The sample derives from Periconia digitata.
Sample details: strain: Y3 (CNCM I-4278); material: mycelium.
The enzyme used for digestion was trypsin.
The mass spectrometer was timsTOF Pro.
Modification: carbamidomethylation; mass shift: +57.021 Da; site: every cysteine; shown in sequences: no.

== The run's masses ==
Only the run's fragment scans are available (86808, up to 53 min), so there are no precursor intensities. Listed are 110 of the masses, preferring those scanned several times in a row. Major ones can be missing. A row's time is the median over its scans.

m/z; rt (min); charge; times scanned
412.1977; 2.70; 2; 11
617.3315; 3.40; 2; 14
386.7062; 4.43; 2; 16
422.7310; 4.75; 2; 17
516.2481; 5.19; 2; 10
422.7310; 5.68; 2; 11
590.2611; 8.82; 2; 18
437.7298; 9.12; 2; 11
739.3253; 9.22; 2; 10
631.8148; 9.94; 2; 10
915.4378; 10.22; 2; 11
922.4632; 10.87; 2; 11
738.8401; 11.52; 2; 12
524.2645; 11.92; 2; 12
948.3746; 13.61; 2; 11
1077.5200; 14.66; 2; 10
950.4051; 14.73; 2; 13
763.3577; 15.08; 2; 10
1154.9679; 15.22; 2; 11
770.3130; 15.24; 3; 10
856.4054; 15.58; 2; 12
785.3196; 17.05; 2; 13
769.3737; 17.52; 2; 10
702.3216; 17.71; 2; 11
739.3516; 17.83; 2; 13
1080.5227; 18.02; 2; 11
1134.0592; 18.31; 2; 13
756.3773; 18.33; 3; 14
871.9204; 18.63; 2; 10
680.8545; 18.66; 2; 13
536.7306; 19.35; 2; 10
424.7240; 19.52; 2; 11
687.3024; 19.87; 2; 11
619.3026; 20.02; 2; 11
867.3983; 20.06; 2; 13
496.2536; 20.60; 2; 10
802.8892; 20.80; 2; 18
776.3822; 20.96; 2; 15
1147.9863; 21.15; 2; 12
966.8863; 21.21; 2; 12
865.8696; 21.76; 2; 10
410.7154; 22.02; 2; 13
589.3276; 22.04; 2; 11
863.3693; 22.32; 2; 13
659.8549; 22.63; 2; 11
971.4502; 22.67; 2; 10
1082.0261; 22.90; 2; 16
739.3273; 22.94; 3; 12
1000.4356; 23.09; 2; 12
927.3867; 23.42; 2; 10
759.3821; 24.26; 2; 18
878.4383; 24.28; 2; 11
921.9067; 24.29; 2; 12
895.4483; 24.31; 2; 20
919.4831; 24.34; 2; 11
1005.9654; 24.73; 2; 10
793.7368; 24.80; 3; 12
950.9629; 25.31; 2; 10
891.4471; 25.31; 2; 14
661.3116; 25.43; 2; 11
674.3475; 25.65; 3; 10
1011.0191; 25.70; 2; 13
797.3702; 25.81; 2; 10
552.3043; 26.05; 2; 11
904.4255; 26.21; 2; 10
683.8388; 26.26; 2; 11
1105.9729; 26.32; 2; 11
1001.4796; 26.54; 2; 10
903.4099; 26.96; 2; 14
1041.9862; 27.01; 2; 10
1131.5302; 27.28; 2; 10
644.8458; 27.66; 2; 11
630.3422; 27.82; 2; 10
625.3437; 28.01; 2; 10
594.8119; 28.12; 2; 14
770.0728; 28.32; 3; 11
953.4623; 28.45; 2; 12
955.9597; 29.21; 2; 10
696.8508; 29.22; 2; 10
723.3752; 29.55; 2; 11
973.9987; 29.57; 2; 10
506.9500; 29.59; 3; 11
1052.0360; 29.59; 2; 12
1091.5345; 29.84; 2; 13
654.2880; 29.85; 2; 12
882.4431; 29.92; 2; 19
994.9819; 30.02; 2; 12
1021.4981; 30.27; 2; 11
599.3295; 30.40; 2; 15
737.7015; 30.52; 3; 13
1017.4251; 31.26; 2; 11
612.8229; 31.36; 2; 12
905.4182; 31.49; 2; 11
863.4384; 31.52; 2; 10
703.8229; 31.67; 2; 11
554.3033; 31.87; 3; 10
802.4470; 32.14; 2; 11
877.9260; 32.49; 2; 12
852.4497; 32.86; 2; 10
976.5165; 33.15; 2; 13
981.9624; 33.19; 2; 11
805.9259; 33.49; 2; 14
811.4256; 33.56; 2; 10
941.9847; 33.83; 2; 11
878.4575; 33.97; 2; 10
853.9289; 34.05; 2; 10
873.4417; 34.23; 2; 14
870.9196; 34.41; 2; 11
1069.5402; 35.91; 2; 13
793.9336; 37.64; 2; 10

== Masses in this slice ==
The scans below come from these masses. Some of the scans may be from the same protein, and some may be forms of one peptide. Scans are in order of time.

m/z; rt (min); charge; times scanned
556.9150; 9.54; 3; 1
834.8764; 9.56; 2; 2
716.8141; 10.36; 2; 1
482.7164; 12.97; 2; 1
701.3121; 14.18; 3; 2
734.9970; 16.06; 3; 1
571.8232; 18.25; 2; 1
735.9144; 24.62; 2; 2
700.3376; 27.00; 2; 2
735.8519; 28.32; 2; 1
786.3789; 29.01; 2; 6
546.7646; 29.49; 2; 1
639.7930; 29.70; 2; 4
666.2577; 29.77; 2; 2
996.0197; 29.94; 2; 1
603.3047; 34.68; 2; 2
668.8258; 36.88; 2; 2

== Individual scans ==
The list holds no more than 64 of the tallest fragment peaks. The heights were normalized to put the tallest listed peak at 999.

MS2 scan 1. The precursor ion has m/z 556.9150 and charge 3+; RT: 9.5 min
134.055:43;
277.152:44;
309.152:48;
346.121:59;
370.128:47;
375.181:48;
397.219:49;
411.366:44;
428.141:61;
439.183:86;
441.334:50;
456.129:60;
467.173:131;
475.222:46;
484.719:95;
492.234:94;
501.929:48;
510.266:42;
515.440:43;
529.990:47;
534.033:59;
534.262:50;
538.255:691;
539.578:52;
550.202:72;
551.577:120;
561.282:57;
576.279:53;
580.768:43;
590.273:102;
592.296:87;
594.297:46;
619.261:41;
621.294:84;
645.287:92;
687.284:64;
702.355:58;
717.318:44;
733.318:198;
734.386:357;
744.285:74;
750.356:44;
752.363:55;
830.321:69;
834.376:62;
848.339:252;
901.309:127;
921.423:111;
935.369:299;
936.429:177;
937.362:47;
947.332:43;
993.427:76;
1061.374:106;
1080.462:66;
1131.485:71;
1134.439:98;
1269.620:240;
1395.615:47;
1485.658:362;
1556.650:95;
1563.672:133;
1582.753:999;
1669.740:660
Best hit: VHSDVPVSDNEDNNK
Confidence: fair
Annotation: b6-H2O 2+ 309.152, a5 510.266, b5 538.255, b11 2+ 590.273, y5 619.261, y6 733.318, b7 734.386, y7-H2O 830.321, y7 848.339, y8 935.369, b9 936.429, y10 1131.485

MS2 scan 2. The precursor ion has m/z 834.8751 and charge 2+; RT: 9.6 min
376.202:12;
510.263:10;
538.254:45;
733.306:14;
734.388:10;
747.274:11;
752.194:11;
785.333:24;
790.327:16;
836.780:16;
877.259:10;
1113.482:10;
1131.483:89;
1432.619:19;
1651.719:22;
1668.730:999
Best hit: VHSDVPVSDNEDNNK
Confidence: good
Annotation: a5 510.263, b5 538.254, y6 733.306, b7 734.388, y14 2+ 785.333, y10-H2O 1113.482, y10 1131.483, y13 1432.619, precursor 1668.730

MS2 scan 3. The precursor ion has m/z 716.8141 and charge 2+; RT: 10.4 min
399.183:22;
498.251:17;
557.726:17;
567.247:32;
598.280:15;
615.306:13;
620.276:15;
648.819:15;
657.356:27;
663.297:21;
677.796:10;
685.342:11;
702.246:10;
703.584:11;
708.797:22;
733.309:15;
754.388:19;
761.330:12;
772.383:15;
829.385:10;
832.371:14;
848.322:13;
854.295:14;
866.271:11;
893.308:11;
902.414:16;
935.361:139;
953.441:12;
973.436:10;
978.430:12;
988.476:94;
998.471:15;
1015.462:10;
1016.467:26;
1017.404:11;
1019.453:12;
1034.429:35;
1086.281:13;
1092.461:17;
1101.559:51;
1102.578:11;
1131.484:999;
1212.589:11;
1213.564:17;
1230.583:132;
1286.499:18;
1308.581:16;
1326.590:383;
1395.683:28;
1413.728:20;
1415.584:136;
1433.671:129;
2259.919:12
Best hit: SDVPVSDNEDNNK
Confidence: firm
Annotation: b4 399.183, b5 498.251, y10-NH3 2+ 557.726, y6 733.309, y7 848.322, y8 935.361, y9-NH3 1017.404, y9 1034.429, y10 1131.484, b12 1286.499

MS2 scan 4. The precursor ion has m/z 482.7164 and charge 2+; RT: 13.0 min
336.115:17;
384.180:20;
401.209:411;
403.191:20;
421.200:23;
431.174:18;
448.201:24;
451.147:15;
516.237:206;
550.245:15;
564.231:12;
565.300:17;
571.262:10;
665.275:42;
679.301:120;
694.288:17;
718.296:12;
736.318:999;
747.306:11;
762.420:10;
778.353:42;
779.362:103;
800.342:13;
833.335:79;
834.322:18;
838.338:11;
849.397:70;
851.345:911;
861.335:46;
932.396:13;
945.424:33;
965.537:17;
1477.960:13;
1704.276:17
Best hit: LDGYDPER
Confidence: firm
Annotation: int. DGY 336.115, y3-NH3 384.180, y3 401.209, y4 516.237, b5 564.231, y5 679.301, y6-H2O 718.296, y6 736.318, y7-H2O 833.335, y7-NH3 834.322, y7 851.345

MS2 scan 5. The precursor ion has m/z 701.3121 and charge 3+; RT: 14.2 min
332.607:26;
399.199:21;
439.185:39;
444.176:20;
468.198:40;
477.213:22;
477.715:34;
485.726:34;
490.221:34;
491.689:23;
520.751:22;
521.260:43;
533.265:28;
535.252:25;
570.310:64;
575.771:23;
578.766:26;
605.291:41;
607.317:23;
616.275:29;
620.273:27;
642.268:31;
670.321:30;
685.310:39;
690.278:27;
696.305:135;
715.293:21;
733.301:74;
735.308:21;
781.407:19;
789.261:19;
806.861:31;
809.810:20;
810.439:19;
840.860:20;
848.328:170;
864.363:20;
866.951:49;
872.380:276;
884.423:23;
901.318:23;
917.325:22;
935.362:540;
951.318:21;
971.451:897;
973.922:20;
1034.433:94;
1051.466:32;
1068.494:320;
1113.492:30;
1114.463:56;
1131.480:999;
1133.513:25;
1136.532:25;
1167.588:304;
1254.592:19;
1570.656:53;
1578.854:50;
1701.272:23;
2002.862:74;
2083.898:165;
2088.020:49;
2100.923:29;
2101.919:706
Against scan 2, this peptide measures about 433.18 Da heavier. Shared peaks include scan 2's y6 and y10. Moved by the same mass: that scan's b5 to 971.451 (b9 here), b7 to 1167.588 (b11 here).
Best hit: VGNYVHSDVPVSDNEDNNK
Confidence: firm
Annotation: b9-H2O 2+ 477.213, b9-NH3 2+ 477.715, y4 490.221, b5 533.265, b11-NH3 2+ 575.771, int. PVSDNE 642.268, b6 670.321, b13 2+ 685.310, y6-H2O 715.293, y6 733.301, b15 2+ 806.861, y7 848.328, b16 2+ 864.363, b8 872.380, y8 935.362, b9 971.451, y9 1034.433, b10-NH3 1051.466, b10 1068.494, y10-H2O 1113.492, y10-NH3 1114.463, y10 1131.480, b11 1167.588, b12 1254.592, y18 2002.862, precursor 2101.919

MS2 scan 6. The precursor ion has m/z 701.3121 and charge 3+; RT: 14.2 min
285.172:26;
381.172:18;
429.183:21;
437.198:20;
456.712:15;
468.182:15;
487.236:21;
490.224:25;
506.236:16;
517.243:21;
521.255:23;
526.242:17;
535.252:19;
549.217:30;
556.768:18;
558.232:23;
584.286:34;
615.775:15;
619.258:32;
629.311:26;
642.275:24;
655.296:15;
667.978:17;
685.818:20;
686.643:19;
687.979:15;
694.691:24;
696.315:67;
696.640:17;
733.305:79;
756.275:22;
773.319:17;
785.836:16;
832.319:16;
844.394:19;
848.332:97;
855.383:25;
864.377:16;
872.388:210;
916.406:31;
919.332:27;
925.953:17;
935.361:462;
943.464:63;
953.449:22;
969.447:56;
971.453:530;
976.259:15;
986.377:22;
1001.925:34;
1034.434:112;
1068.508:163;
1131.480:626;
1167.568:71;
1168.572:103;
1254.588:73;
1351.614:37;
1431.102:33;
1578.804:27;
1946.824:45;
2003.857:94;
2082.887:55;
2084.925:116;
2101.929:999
The same precursor as scan 5 and at about the same time. Shared peaks include that scan's b12, b16 2+, y4, y6, y7, y8, y9 and y10.
Best hit: VGNYVHSDVPVSDNEDNNK
Confidence: firm
Annotation: y8 2+ 468.182, y4 490.224, b10-NH3 2+ 526.242, b11 2+ 584.286, y11 2+ 615.775, y5 619.258, y6 733.305, y7 848.332, b16-H2O 2+ 855.383, b16 2+ 864.377, b8 872.388, y16 2+ 916.406, y8 935.361, b9-H2O 953.449, b9 971.453, y18 2+ 1001.925, y9 1034.434, b10 1068.508, y10 1131.480, b11 1167.568, b12 1254.588, b13-H2O 1351.614, precursor 2101.929

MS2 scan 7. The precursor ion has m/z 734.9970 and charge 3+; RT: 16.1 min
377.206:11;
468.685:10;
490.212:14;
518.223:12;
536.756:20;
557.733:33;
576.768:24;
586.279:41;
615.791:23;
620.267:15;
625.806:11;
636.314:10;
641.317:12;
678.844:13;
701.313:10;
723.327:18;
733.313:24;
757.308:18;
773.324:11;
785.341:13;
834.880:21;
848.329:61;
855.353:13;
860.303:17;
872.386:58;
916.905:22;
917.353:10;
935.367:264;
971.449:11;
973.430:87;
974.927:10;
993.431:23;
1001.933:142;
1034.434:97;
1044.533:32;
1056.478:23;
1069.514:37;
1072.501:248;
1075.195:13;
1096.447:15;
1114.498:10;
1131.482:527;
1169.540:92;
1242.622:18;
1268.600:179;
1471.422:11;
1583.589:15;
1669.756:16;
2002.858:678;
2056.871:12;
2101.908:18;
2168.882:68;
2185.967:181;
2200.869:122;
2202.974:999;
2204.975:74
Relative to scan 5, the neutral mass is about 101.05 Da heavier. Shared peaks include scan 5's y6, y7, y8, y9, y10 and y18. Shifted by that mass: that scan's b8 to 973.430 (b9 here), b9 to 1072.501 (b10 here), b10 to 1169.540 (b11 here).
Best hit: TVGNYVHSDVPVSDNEDNNK
Confidence: firm
Annotation: b5-NH3 518.223, b10 2+ 536.756, y10-NH3 2+ 557.733, b11-NH3 2+ 576.768, y11 2+ 615.791, b12-H2O 2+ 625.806, y19 3+ 701.313, y6 733.313, y14 2+ 785.341, y15 2+ 834.880, y7 848.329, y8-H2O 917.353, y8 935.367, b9 973.430, y18-NH3 2+ 993.431, y18 2+ 1001.933, y9 1034.434, b10 1072.501, y10 1131.482, b11 1169.540, b12 1268.600, y18 2002.858, b19 2056.871, y19 2101.908, precursor 2202.974

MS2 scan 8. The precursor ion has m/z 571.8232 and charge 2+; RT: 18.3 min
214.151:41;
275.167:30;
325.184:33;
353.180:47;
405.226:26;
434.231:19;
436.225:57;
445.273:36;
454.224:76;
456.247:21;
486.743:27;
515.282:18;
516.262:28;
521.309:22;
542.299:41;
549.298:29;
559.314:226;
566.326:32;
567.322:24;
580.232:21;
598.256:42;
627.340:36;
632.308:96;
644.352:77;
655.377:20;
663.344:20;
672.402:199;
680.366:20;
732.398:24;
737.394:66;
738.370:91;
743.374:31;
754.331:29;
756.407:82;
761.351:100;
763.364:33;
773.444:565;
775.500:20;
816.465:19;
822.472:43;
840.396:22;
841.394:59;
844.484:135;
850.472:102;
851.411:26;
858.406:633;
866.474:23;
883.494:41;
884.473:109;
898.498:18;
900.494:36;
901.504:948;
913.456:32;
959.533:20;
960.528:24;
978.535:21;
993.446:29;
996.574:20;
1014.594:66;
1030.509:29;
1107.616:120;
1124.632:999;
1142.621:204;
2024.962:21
Best hit: QIGATINGLQK
Confidence: firm
Annotation: a2 214.151, y2 275.167, b4-NH3 353.180, y4 445.273, b5-NH3 454.224, y5 559.314, b6-H2O 566.326, y6-NH3 655.377, y6 672.402, b7-H2O 680.366, b8-H2O 737.394, b8-NH3 738.370, y7-NH3 756.407, y7 773.444, y8 844.484, b9-H2O 850.472, y9-H2O 883.494, y9-NH3 884.473, y9 901.504, b10-H2O 978.535, y10-H2O 996.574, y10 1014.594

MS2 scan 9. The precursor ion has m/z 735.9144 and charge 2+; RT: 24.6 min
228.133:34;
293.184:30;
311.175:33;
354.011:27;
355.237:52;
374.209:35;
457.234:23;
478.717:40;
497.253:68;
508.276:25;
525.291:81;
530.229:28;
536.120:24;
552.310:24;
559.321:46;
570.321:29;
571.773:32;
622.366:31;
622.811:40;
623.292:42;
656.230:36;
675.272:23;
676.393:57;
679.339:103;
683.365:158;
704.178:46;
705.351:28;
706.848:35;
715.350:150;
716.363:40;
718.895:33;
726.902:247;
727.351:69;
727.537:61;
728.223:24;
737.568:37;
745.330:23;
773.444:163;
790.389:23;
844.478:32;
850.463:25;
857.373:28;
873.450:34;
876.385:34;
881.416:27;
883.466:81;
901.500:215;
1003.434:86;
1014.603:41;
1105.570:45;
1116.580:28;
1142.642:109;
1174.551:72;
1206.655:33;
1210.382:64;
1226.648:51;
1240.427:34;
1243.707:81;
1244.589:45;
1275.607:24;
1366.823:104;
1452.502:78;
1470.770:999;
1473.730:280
Relative to scan 8, this peptide measures about 328.18 Da heavier. Recurring here: that scan's y5, y7, y8, y9 and y10.
Best hit: QVTQIGATINGLQK
Confidence: firm
Annotation: b2 228.133, b3-H2O 311.175, b4 457.234, b5-H2O 552.310, y5 559.321, b5 570.321, y12 2+ 622.366, precursor-H2O 2+ 726.902, y7 773.444, y8 844.478, y9 901.500, y10 1014.603, y11 1142.642, y12-NH3 1226.648, y12 1243.707

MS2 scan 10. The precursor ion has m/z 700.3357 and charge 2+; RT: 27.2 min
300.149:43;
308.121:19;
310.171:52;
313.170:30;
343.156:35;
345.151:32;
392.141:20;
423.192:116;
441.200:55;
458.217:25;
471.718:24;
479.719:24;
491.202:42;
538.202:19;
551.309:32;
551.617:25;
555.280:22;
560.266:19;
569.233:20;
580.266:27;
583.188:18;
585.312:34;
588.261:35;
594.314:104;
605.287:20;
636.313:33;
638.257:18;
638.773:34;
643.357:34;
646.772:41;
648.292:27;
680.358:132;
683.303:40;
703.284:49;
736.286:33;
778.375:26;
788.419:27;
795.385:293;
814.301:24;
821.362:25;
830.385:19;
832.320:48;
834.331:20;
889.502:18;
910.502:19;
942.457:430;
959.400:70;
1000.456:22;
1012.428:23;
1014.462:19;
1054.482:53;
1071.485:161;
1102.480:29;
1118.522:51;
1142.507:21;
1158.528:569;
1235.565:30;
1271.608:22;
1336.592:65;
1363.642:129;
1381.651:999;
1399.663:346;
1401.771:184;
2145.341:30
Best hit: QLSEFDEQLYK
Confidence: firm
Annotation: y2 310.171, int. EFD 392.141, b4-NH3 441.200, b4 458.217, y4 551.309, b5-NH3 588.261, b5 605.287, y10 2+ 636.313, y5 680.358, b6-NH3 703.284, y6-NH3 778.375, y6 795.385, b7-NH3 832.320, y7 942.457, b8-H2O 959.400, y8-NH3 1054.482, y8 1071.485, y9 1158.528, b10-H2O 1235.565, y10 1271.608, precursor 1399.663

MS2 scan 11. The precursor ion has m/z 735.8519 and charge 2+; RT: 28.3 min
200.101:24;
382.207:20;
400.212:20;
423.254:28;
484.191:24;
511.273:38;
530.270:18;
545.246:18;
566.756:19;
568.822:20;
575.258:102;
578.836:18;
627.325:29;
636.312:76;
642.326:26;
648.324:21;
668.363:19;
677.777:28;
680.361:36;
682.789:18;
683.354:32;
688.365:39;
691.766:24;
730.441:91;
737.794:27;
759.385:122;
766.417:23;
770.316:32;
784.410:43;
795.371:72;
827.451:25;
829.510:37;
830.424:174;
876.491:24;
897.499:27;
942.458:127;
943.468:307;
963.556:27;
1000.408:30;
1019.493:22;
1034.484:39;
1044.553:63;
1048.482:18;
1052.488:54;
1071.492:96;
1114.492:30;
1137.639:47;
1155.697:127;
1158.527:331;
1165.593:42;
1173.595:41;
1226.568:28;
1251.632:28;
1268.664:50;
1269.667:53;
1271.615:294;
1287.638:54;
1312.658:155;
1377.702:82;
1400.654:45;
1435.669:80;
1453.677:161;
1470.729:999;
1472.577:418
Against scan 10, this peptide measures about 71.03 Da heavier. The peaks in common include that scan's y5, y7, y8, y9, y10 and y10 2+.
Best hit: AQLSEFDEQLYK
Confidence: firm
Annotation: b2 200.101, b4-H2O 382.207, b4 400.212, y3 423.254, y10 2+ 636.312, y5 680.361, y7 942.458, y8 1071.492, y9 1158.527, y10 1271.615

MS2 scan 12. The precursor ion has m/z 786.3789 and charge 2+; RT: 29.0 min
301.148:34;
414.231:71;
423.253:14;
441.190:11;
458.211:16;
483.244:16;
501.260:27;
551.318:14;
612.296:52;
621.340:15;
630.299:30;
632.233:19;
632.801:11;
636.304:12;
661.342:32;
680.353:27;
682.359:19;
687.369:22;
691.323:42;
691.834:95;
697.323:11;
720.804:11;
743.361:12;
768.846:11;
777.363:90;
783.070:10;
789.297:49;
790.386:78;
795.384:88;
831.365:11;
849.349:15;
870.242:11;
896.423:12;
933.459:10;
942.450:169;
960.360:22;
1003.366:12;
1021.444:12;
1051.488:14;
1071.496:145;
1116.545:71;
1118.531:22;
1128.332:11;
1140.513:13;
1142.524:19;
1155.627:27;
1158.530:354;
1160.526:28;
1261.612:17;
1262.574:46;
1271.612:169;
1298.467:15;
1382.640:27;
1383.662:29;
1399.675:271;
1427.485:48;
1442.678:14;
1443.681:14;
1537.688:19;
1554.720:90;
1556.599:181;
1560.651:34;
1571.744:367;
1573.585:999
Against scan 11, this peptide measures about 101.05 Da heavier. The peaks in common include that scan's y3, y5, y7, y8, y9, y10 and y10 2+. Moved by the same mass: that scan's b2 to 301.148 (b3 here), b4 to 501.260 (b5 here).
Best hit: TAQLSEFDEQLYK
Confidence: firm
Annotation: b3 301.148, b4 414.231, y3 423.253, b5-H2O 483.244, b5 501.260, y4 551.318, b6-H2O 612.296, b6 630.299, y10 2+ 636.304, y5 680.353, y11-H2O 2+ 691.323, y11-NH3 2+ 691.834, b7 777.363, y6 795.384, y7 942.450, b9 1021.444, y8 1071.496, y9-H2O 1140.513, y9 1158.530, b11 1262.574, y10 1271.612, y11-NH3 1382.640, y11 1399.675, precursor 1571.744

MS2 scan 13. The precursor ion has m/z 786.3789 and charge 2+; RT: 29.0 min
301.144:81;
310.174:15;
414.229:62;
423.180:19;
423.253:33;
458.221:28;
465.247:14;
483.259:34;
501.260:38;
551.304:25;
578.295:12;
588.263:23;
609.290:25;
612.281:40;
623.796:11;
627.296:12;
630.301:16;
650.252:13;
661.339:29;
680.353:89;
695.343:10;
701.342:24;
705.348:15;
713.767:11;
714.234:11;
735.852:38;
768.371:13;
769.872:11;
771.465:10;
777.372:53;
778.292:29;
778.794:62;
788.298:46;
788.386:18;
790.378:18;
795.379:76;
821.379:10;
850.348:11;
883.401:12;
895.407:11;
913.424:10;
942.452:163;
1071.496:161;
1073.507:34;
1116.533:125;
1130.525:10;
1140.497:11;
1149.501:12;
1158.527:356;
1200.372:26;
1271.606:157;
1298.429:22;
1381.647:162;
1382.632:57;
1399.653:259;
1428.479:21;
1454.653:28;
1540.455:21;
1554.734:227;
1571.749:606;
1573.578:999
The same precursor as scan 12 and at about the same time. Shared peaks include that scan's y4, y5, y6, y7, y8, y9, y10 and y11.
Best hit: TAQLSEFDEQLYK
Confidence: firm
Annotation: b3 301.144, y2 310.174, b4 414.229, y3 423.253, int. QLSE 458.221, b5-H2O 483.259, b5 501.260, y4 551.304, b6-H2O 612.281, y10-H2O 2+ 627.296, b6 630.301, y5 680.353, y12 2+ 735.852, b7 777.372, y6 795.379, y7 942.452, y8 1071.496, y9-H2O 1140.497, b10 1149.501, y9 1158.527, y10 1271.606, y11-H2O 1381.647, y11-NH3 1382.632, y11 1399.653, precursor 1571.749

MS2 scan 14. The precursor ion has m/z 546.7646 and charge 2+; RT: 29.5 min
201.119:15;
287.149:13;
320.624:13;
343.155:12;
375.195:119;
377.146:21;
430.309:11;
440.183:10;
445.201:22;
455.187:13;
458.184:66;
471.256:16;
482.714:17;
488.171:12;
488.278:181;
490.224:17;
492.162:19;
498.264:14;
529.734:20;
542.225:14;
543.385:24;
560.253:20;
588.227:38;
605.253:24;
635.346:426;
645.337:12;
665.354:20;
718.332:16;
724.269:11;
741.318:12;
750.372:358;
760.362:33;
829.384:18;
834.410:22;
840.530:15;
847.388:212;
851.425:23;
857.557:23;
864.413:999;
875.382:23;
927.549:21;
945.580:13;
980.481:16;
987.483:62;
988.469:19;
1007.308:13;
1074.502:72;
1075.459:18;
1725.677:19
Best hit: DINDFIAER
Confidence: firm
Annotation: a2 201.119, b3 343.155, y3 375.195, b4 458.184, y4-NH3 471.256, y4 488.278, int. INDF 490.224, b5-NH3 588.227, b5 605.253, y5 635.346, b6 718.332, y6 750.372, y7-NH3 847.388, y7 864.413

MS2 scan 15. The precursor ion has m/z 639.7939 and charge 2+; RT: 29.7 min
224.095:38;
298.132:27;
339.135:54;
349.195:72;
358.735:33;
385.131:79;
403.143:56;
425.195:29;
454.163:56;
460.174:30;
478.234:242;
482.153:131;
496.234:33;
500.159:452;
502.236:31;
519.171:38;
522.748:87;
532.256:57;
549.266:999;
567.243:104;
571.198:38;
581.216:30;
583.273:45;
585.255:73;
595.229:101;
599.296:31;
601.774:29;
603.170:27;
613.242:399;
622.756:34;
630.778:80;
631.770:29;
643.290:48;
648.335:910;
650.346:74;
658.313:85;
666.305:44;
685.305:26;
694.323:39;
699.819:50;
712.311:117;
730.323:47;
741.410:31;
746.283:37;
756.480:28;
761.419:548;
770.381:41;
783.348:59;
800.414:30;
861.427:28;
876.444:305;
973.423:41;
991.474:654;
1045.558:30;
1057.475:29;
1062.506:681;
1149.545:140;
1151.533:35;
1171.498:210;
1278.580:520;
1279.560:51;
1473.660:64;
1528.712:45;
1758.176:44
Best hit: ESADDLVAEMAK
Confidence: firm
Annotation: y3 349.195, b4-H2O 385.131, b4 403.143, y4 478.234, y9 2+ 496.234, b5-H2O 500.159, y10-H2O 2+ 522.748, y5 549.266, b6-H2O 613.242, y6 648.335, b7-H2O 712.311, b7 730.323, y7 761.419, b8-H2O 783.348, y8 876.444, y9 991.474, y10 1062.506, y11 1149.545, precursor 1278.580

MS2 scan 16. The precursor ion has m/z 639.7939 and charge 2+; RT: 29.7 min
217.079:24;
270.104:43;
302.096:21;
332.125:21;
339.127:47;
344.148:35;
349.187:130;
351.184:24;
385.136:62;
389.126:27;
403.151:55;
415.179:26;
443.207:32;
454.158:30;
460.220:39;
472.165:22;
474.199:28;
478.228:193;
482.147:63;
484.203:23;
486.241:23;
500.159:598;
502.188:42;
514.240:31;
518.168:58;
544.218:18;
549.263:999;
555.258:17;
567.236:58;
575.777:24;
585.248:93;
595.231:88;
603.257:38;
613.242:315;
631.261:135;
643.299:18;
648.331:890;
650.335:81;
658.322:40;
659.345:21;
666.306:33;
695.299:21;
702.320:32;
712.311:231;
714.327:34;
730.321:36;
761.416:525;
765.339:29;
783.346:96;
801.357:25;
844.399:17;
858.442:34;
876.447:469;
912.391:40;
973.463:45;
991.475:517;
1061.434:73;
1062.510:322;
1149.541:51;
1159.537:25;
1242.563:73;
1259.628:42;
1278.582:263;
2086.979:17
Same precursor as scan 15 and at about the same time. Recurring here: scan 15's y4, y5, y6, y7, y8, y9, y10 and y11.
Best hit: ESADDLVAEMAK
Confidence: firm
Annotation: b2 217.079, b3-H2O 270.104, int. ADD 302.096, int. AEM 332.125, y3 349.187, b4-H2O 385.136, int. SADD 389.126, b4 403.151, int. ADDL 415.179, int. DDLV 443.207, y4-H2O 460.220, y4 478.228, b5-H2O 500.159, b5 518.168, y5 549.263, a6 603.257, b6-H2O 613.242, b6 631.261, y6 648.331, a7 702.320, b7-H2O 712.311, b7 730.321, y7 761.416, b8-H2O 783.346, b8 801.357, y8-H2O 858.442, y8 876.447, b9-H2O 912.391, y9-H2O 973.463, y9 991.475, b10 1061.434, y10 1062.510, y11 1149.541, precursor 1278.582

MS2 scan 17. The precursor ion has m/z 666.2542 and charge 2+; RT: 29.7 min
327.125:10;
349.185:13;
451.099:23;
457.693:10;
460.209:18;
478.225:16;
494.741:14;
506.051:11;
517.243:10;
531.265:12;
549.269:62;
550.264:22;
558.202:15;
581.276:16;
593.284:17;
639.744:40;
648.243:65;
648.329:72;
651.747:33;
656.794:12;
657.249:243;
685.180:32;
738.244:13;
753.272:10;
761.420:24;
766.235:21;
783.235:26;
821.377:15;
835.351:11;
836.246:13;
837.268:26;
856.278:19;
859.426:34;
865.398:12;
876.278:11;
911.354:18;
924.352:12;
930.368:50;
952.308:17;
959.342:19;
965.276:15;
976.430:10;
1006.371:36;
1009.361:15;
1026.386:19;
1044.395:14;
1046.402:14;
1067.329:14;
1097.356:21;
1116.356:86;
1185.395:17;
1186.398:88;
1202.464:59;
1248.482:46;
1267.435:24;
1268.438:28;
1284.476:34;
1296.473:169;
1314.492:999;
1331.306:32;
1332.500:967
Against scan 15, this peptide measures about 52.92 Da heavier. The peaks in common include scan 15's y4, y5, y6 and y7. Moved by the same mass: scan 15's b7 to 783.235, y9 to 1044.395, y11 to 1202.464.
Best hit: ESADDLVAEMAK with an iron(III) ion in place of three protons (+52.911 Da) (unlocalised)
Confidence: fair
Annotation: y3 349.185, y4 478.225, y5-H2O 531.265, y5 549.269, y6 648.329, precursor-H2O 2+ 657.249, y7 761.420, b7 783.235, y8-NH3 859.426, y9-H2O 1026.386, y9 1044.395, b11 1185.395, y11 1202.464

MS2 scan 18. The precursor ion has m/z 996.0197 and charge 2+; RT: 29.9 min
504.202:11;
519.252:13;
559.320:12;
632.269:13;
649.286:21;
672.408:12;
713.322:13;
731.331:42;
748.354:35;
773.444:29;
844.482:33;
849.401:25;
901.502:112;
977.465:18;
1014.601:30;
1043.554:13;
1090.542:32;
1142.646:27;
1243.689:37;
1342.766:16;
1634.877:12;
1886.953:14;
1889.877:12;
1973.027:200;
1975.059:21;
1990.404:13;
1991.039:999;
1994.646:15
Against scan 9, the neutral mass is about 520.21 Da heavier. The peaks in common include that scan's y5, y7, y8, y9, y10, y11 and y12. Moved by the same mass: that scan's b2 to 748.354 (b6 here), b4 to 977.465 (b8 here), b5 to 1090.542 (b9 here).
Best hit: QTQYQVTQIGATINGLQK
Confidence: firm
Annotation: b4-NH3 504.202, int. QYQV 519.252, y5 559.320, b5-NH3 632.269, b5 649.286, y6 672.408, b6-NH3 731.331, b6 748.354, y7 773.444, y8 844.482, b7 849.401, y9 901.502, b8 977.465, y10 1014.601, b9 1090.542, y11 1142.646, y12 1243.689, y13 1342.766, precursor 1991.039

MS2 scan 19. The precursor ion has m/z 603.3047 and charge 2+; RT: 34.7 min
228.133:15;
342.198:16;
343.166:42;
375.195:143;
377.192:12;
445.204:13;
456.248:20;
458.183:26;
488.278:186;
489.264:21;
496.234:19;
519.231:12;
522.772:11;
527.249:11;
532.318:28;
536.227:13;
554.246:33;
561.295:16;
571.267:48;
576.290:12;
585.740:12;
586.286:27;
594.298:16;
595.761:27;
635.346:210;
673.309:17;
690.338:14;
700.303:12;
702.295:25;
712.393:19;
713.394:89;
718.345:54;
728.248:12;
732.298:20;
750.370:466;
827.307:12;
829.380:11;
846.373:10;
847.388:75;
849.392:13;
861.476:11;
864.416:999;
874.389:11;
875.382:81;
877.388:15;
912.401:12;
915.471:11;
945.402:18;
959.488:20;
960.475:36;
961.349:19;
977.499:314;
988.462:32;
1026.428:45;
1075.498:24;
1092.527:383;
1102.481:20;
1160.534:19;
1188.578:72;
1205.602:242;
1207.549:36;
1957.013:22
Against scan 14, the neutral mass is about 113.08 Da heavier. The peaks in common include that scan's y3, y4, y5, y6 and y7. Shifted by that mass: scan 14's b4 to 571.267 (b5 here), b5 to 718.345 (b6 here).
Best hit: LDINDFIAER
Confidence: firm
Annotation: int. IN 228.133, b3 342.198, y3 375.195, b4 456.248, int. DIND 458.183, y4 488.278, b5-NH3 554.246, b5 571.267, precursor-H2O 2+ 594.298, y5 635.346, a6 690.338, b6 718.345, y6 750.370, y7-NH3 847.388, y7 864.416, y8-H2O 959.488, y8-NH3 960.475, y8 977.499, y9-NH3 1075.498, y9 1092.527, precursor 1205.602

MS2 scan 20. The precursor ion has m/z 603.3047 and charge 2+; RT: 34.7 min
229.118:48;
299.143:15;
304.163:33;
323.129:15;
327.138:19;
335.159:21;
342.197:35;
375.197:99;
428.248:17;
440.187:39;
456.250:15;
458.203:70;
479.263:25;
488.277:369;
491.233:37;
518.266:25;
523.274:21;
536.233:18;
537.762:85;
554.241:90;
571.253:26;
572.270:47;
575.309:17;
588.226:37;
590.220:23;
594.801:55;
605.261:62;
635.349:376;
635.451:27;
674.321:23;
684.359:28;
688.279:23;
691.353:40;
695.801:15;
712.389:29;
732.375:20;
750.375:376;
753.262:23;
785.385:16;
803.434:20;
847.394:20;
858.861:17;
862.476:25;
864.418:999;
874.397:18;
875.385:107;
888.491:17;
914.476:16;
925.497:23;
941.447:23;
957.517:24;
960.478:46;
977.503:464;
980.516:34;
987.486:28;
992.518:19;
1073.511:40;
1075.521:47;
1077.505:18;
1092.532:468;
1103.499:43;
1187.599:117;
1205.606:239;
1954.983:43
Same precursor as scan 19 and at about the same time. Shared peaks include scan 19's b4, y3, y4, y5, y6, y7, y8 and y9.
Best hit: LDINDFIAER
Confidence: firm
Annotation: b2 229.118, y2 304.163, b3 342.197, y3 375.197, a4 428.248, b4 456.250, y4 488.277, y9-H2O 2+ 537.762, b5-NH3 554.241, precursor-NH3 2+ 594.801, y5 635.349, y6-H2O 732.375, y6 750.375, y7-NH3 847.394, y7 864.418, y8-NH3 960.478, y8 977.503, y9 1092.532, precursor 1205.606

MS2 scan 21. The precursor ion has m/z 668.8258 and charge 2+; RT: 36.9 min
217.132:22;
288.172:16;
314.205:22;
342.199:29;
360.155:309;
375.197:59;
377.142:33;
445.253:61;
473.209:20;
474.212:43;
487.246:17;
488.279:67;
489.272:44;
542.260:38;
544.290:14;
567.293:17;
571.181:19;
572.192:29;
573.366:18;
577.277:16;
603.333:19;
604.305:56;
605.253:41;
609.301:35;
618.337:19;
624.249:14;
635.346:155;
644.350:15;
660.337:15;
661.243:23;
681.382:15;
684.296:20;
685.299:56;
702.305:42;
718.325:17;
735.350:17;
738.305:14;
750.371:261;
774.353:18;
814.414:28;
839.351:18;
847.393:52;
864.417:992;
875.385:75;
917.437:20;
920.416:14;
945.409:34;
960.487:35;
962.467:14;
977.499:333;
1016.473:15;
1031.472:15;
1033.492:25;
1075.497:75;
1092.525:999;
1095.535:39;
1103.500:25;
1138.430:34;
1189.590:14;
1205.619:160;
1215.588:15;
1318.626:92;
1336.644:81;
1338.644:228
Compared with scan 19, this peptide measures about 131.04 Da heavier. Shared peaks include scan 19's y3, y4, y5, y6, y7, y8 and y9. Shifted by that mass: that scan's b5 to 702.305 (b6 here).
Best hit: MLDINDFIAER
Confidence: firm
Annotation: a2 217.132, int. LDI 342.199, b3 360.155, y3 375.197, int. NDF 377.142, y4 488.279, y5 635.346, b6-H2O 684.296, b6 702.305, y6 750.371, y7-NH3 847.393, y7 864.417, y8-NH3 960.487, b8 962.467, y8 977.499, b9-NH3 1016.473, b9 1033.492, y9-NH3 1075.497, y9 1092.525, y10 1205.619, precursor 1336.644

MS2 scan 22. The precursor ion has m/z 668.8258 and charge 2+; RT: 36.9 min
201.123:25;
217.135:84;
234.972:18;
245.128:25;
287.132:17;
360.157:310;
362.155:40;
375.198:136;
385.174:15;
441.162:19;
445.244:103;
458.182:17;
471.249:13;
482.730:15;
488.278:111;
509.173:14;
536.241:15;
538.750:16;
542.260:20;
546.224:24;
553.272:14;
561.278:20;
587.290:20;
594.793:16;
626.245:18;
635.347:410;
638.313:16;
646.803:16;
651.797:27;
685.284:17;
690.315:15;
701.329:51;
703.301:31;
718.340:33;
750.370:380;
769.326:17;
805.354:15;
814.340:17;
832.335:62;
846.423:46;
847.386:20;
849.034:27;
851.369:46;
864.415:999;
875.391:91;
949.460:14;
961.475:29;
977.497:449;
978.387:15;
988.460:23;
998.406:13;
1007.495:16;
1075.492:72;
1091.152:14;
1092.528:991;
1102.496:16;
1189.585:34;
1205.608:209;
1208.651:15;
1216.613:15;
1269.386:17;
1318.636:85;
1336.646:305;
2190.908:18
The same precursor as scan 21 and at about the same time. Recurring here: scan 21's y3, y4, y5, y6, y7, y8, y9 and y10.
Best hit: MLDINDFIAER
Confidence: firm
Annotation: a2 217.135, b2 245.128, y2-NH3 287.132, b3 360.157, y3 375.198, int. DIND 458.182, y4-NH3 471.249, y4 488.278, b5 587.290, y10-NH3 2+ 594.793, y5 635.347, b6-NH3 685.284, y6 750.370, b7-NH3 832.335, y7-NH3 847.386, y7 864.415, y8 977.497, y9-NH3 1075.492, y9 1092.528, y10 1205.608, precursor 1336.646

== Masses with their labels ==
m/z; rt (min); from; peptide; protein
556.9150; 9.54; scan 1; VHSDVPVSDNEDNNK (uncertain); serine--tRNA ligase (A0A9W4XIY0), if the peptide is right
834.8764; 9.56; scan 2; VHSDVPVSDNEDNNK; serine--tRNA ligase (A0A9W4XIY0)
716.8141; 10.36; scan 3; SDVPVSDNEDNNK; serine--tRNA ligase (A0A9W4XIY0)
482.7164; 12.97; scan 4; LDGYDPER; serine--tRNA ligase (A0A9W4XIY0)
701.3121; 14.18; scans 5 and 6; VGNYVHSDVPVSDNEDNNK; serine--tRNA ligase (A0A9W4XIY0)
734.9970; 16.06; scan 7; TVGNYVHSDVPVSDNEDNNK; serine--tRNA ligase (A0A9W4XIY0)
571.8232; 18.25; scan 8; QIGATINGLQK; serine--tRNA ligase (A0A9W4XIY0)
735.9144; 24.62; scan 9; QVTQIGATINGLQK; serine--tRNA ligase (A0A9W4XIY0)
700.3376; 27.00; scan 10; QLSEFDEQLYK; serine--tRNA ligase (A0A9W4XIY0)
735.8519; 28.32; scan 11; AQLSEFDEQLYK; serine--tRNA ligase (A0A9W4XIY0)
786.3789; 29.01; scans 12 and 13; TAQLSEFDEQLYK; serine--tRNA ligase (A0A9W4XIY0)
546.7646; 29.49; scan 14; DINDFIAER; serine--tRNA ligase (A0A9W4XIY0)
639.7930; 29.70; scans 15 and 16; ESADDLVAEMAK; serine--tRNA ligase (A0A9W4XIY0)
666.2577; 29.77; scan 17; ESADDLVAEMAK plus an iron(III) ion in place of three protons (+52.911 Da), site not determined (uncertain); serine--tRNA ligase (A0A9W4XIY0), if the peptide is right
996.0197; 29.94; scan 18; QTQYQVTQIGATINGLQK; serine--tRNA ligase (A0A9W4XIY0)
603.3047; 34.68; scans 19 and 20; LDINDFIAER; serine--tRNA ligase (A0A9W4XIY0)
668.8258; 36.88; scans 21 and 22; MLDINDFIAER; serine--tRNA ligase (A0A9W4XIY0)

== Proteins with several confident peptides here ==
- Scans 2, 3, 4, 5, 6, 7, 8, 9, 10, 11, 12, 13, 14, 15, 16, 18, 19, 20, 21 and 22: 15 peptides of serine--tRNA ligase (PDIGIT_LOCUS6371, A0A9W4XIY0). These scans cover residues 1-11, 44-61, 71-82, 107-126, 155-162 and 215-227 of its 483 residues. Scans 1 and 17 may belong here too.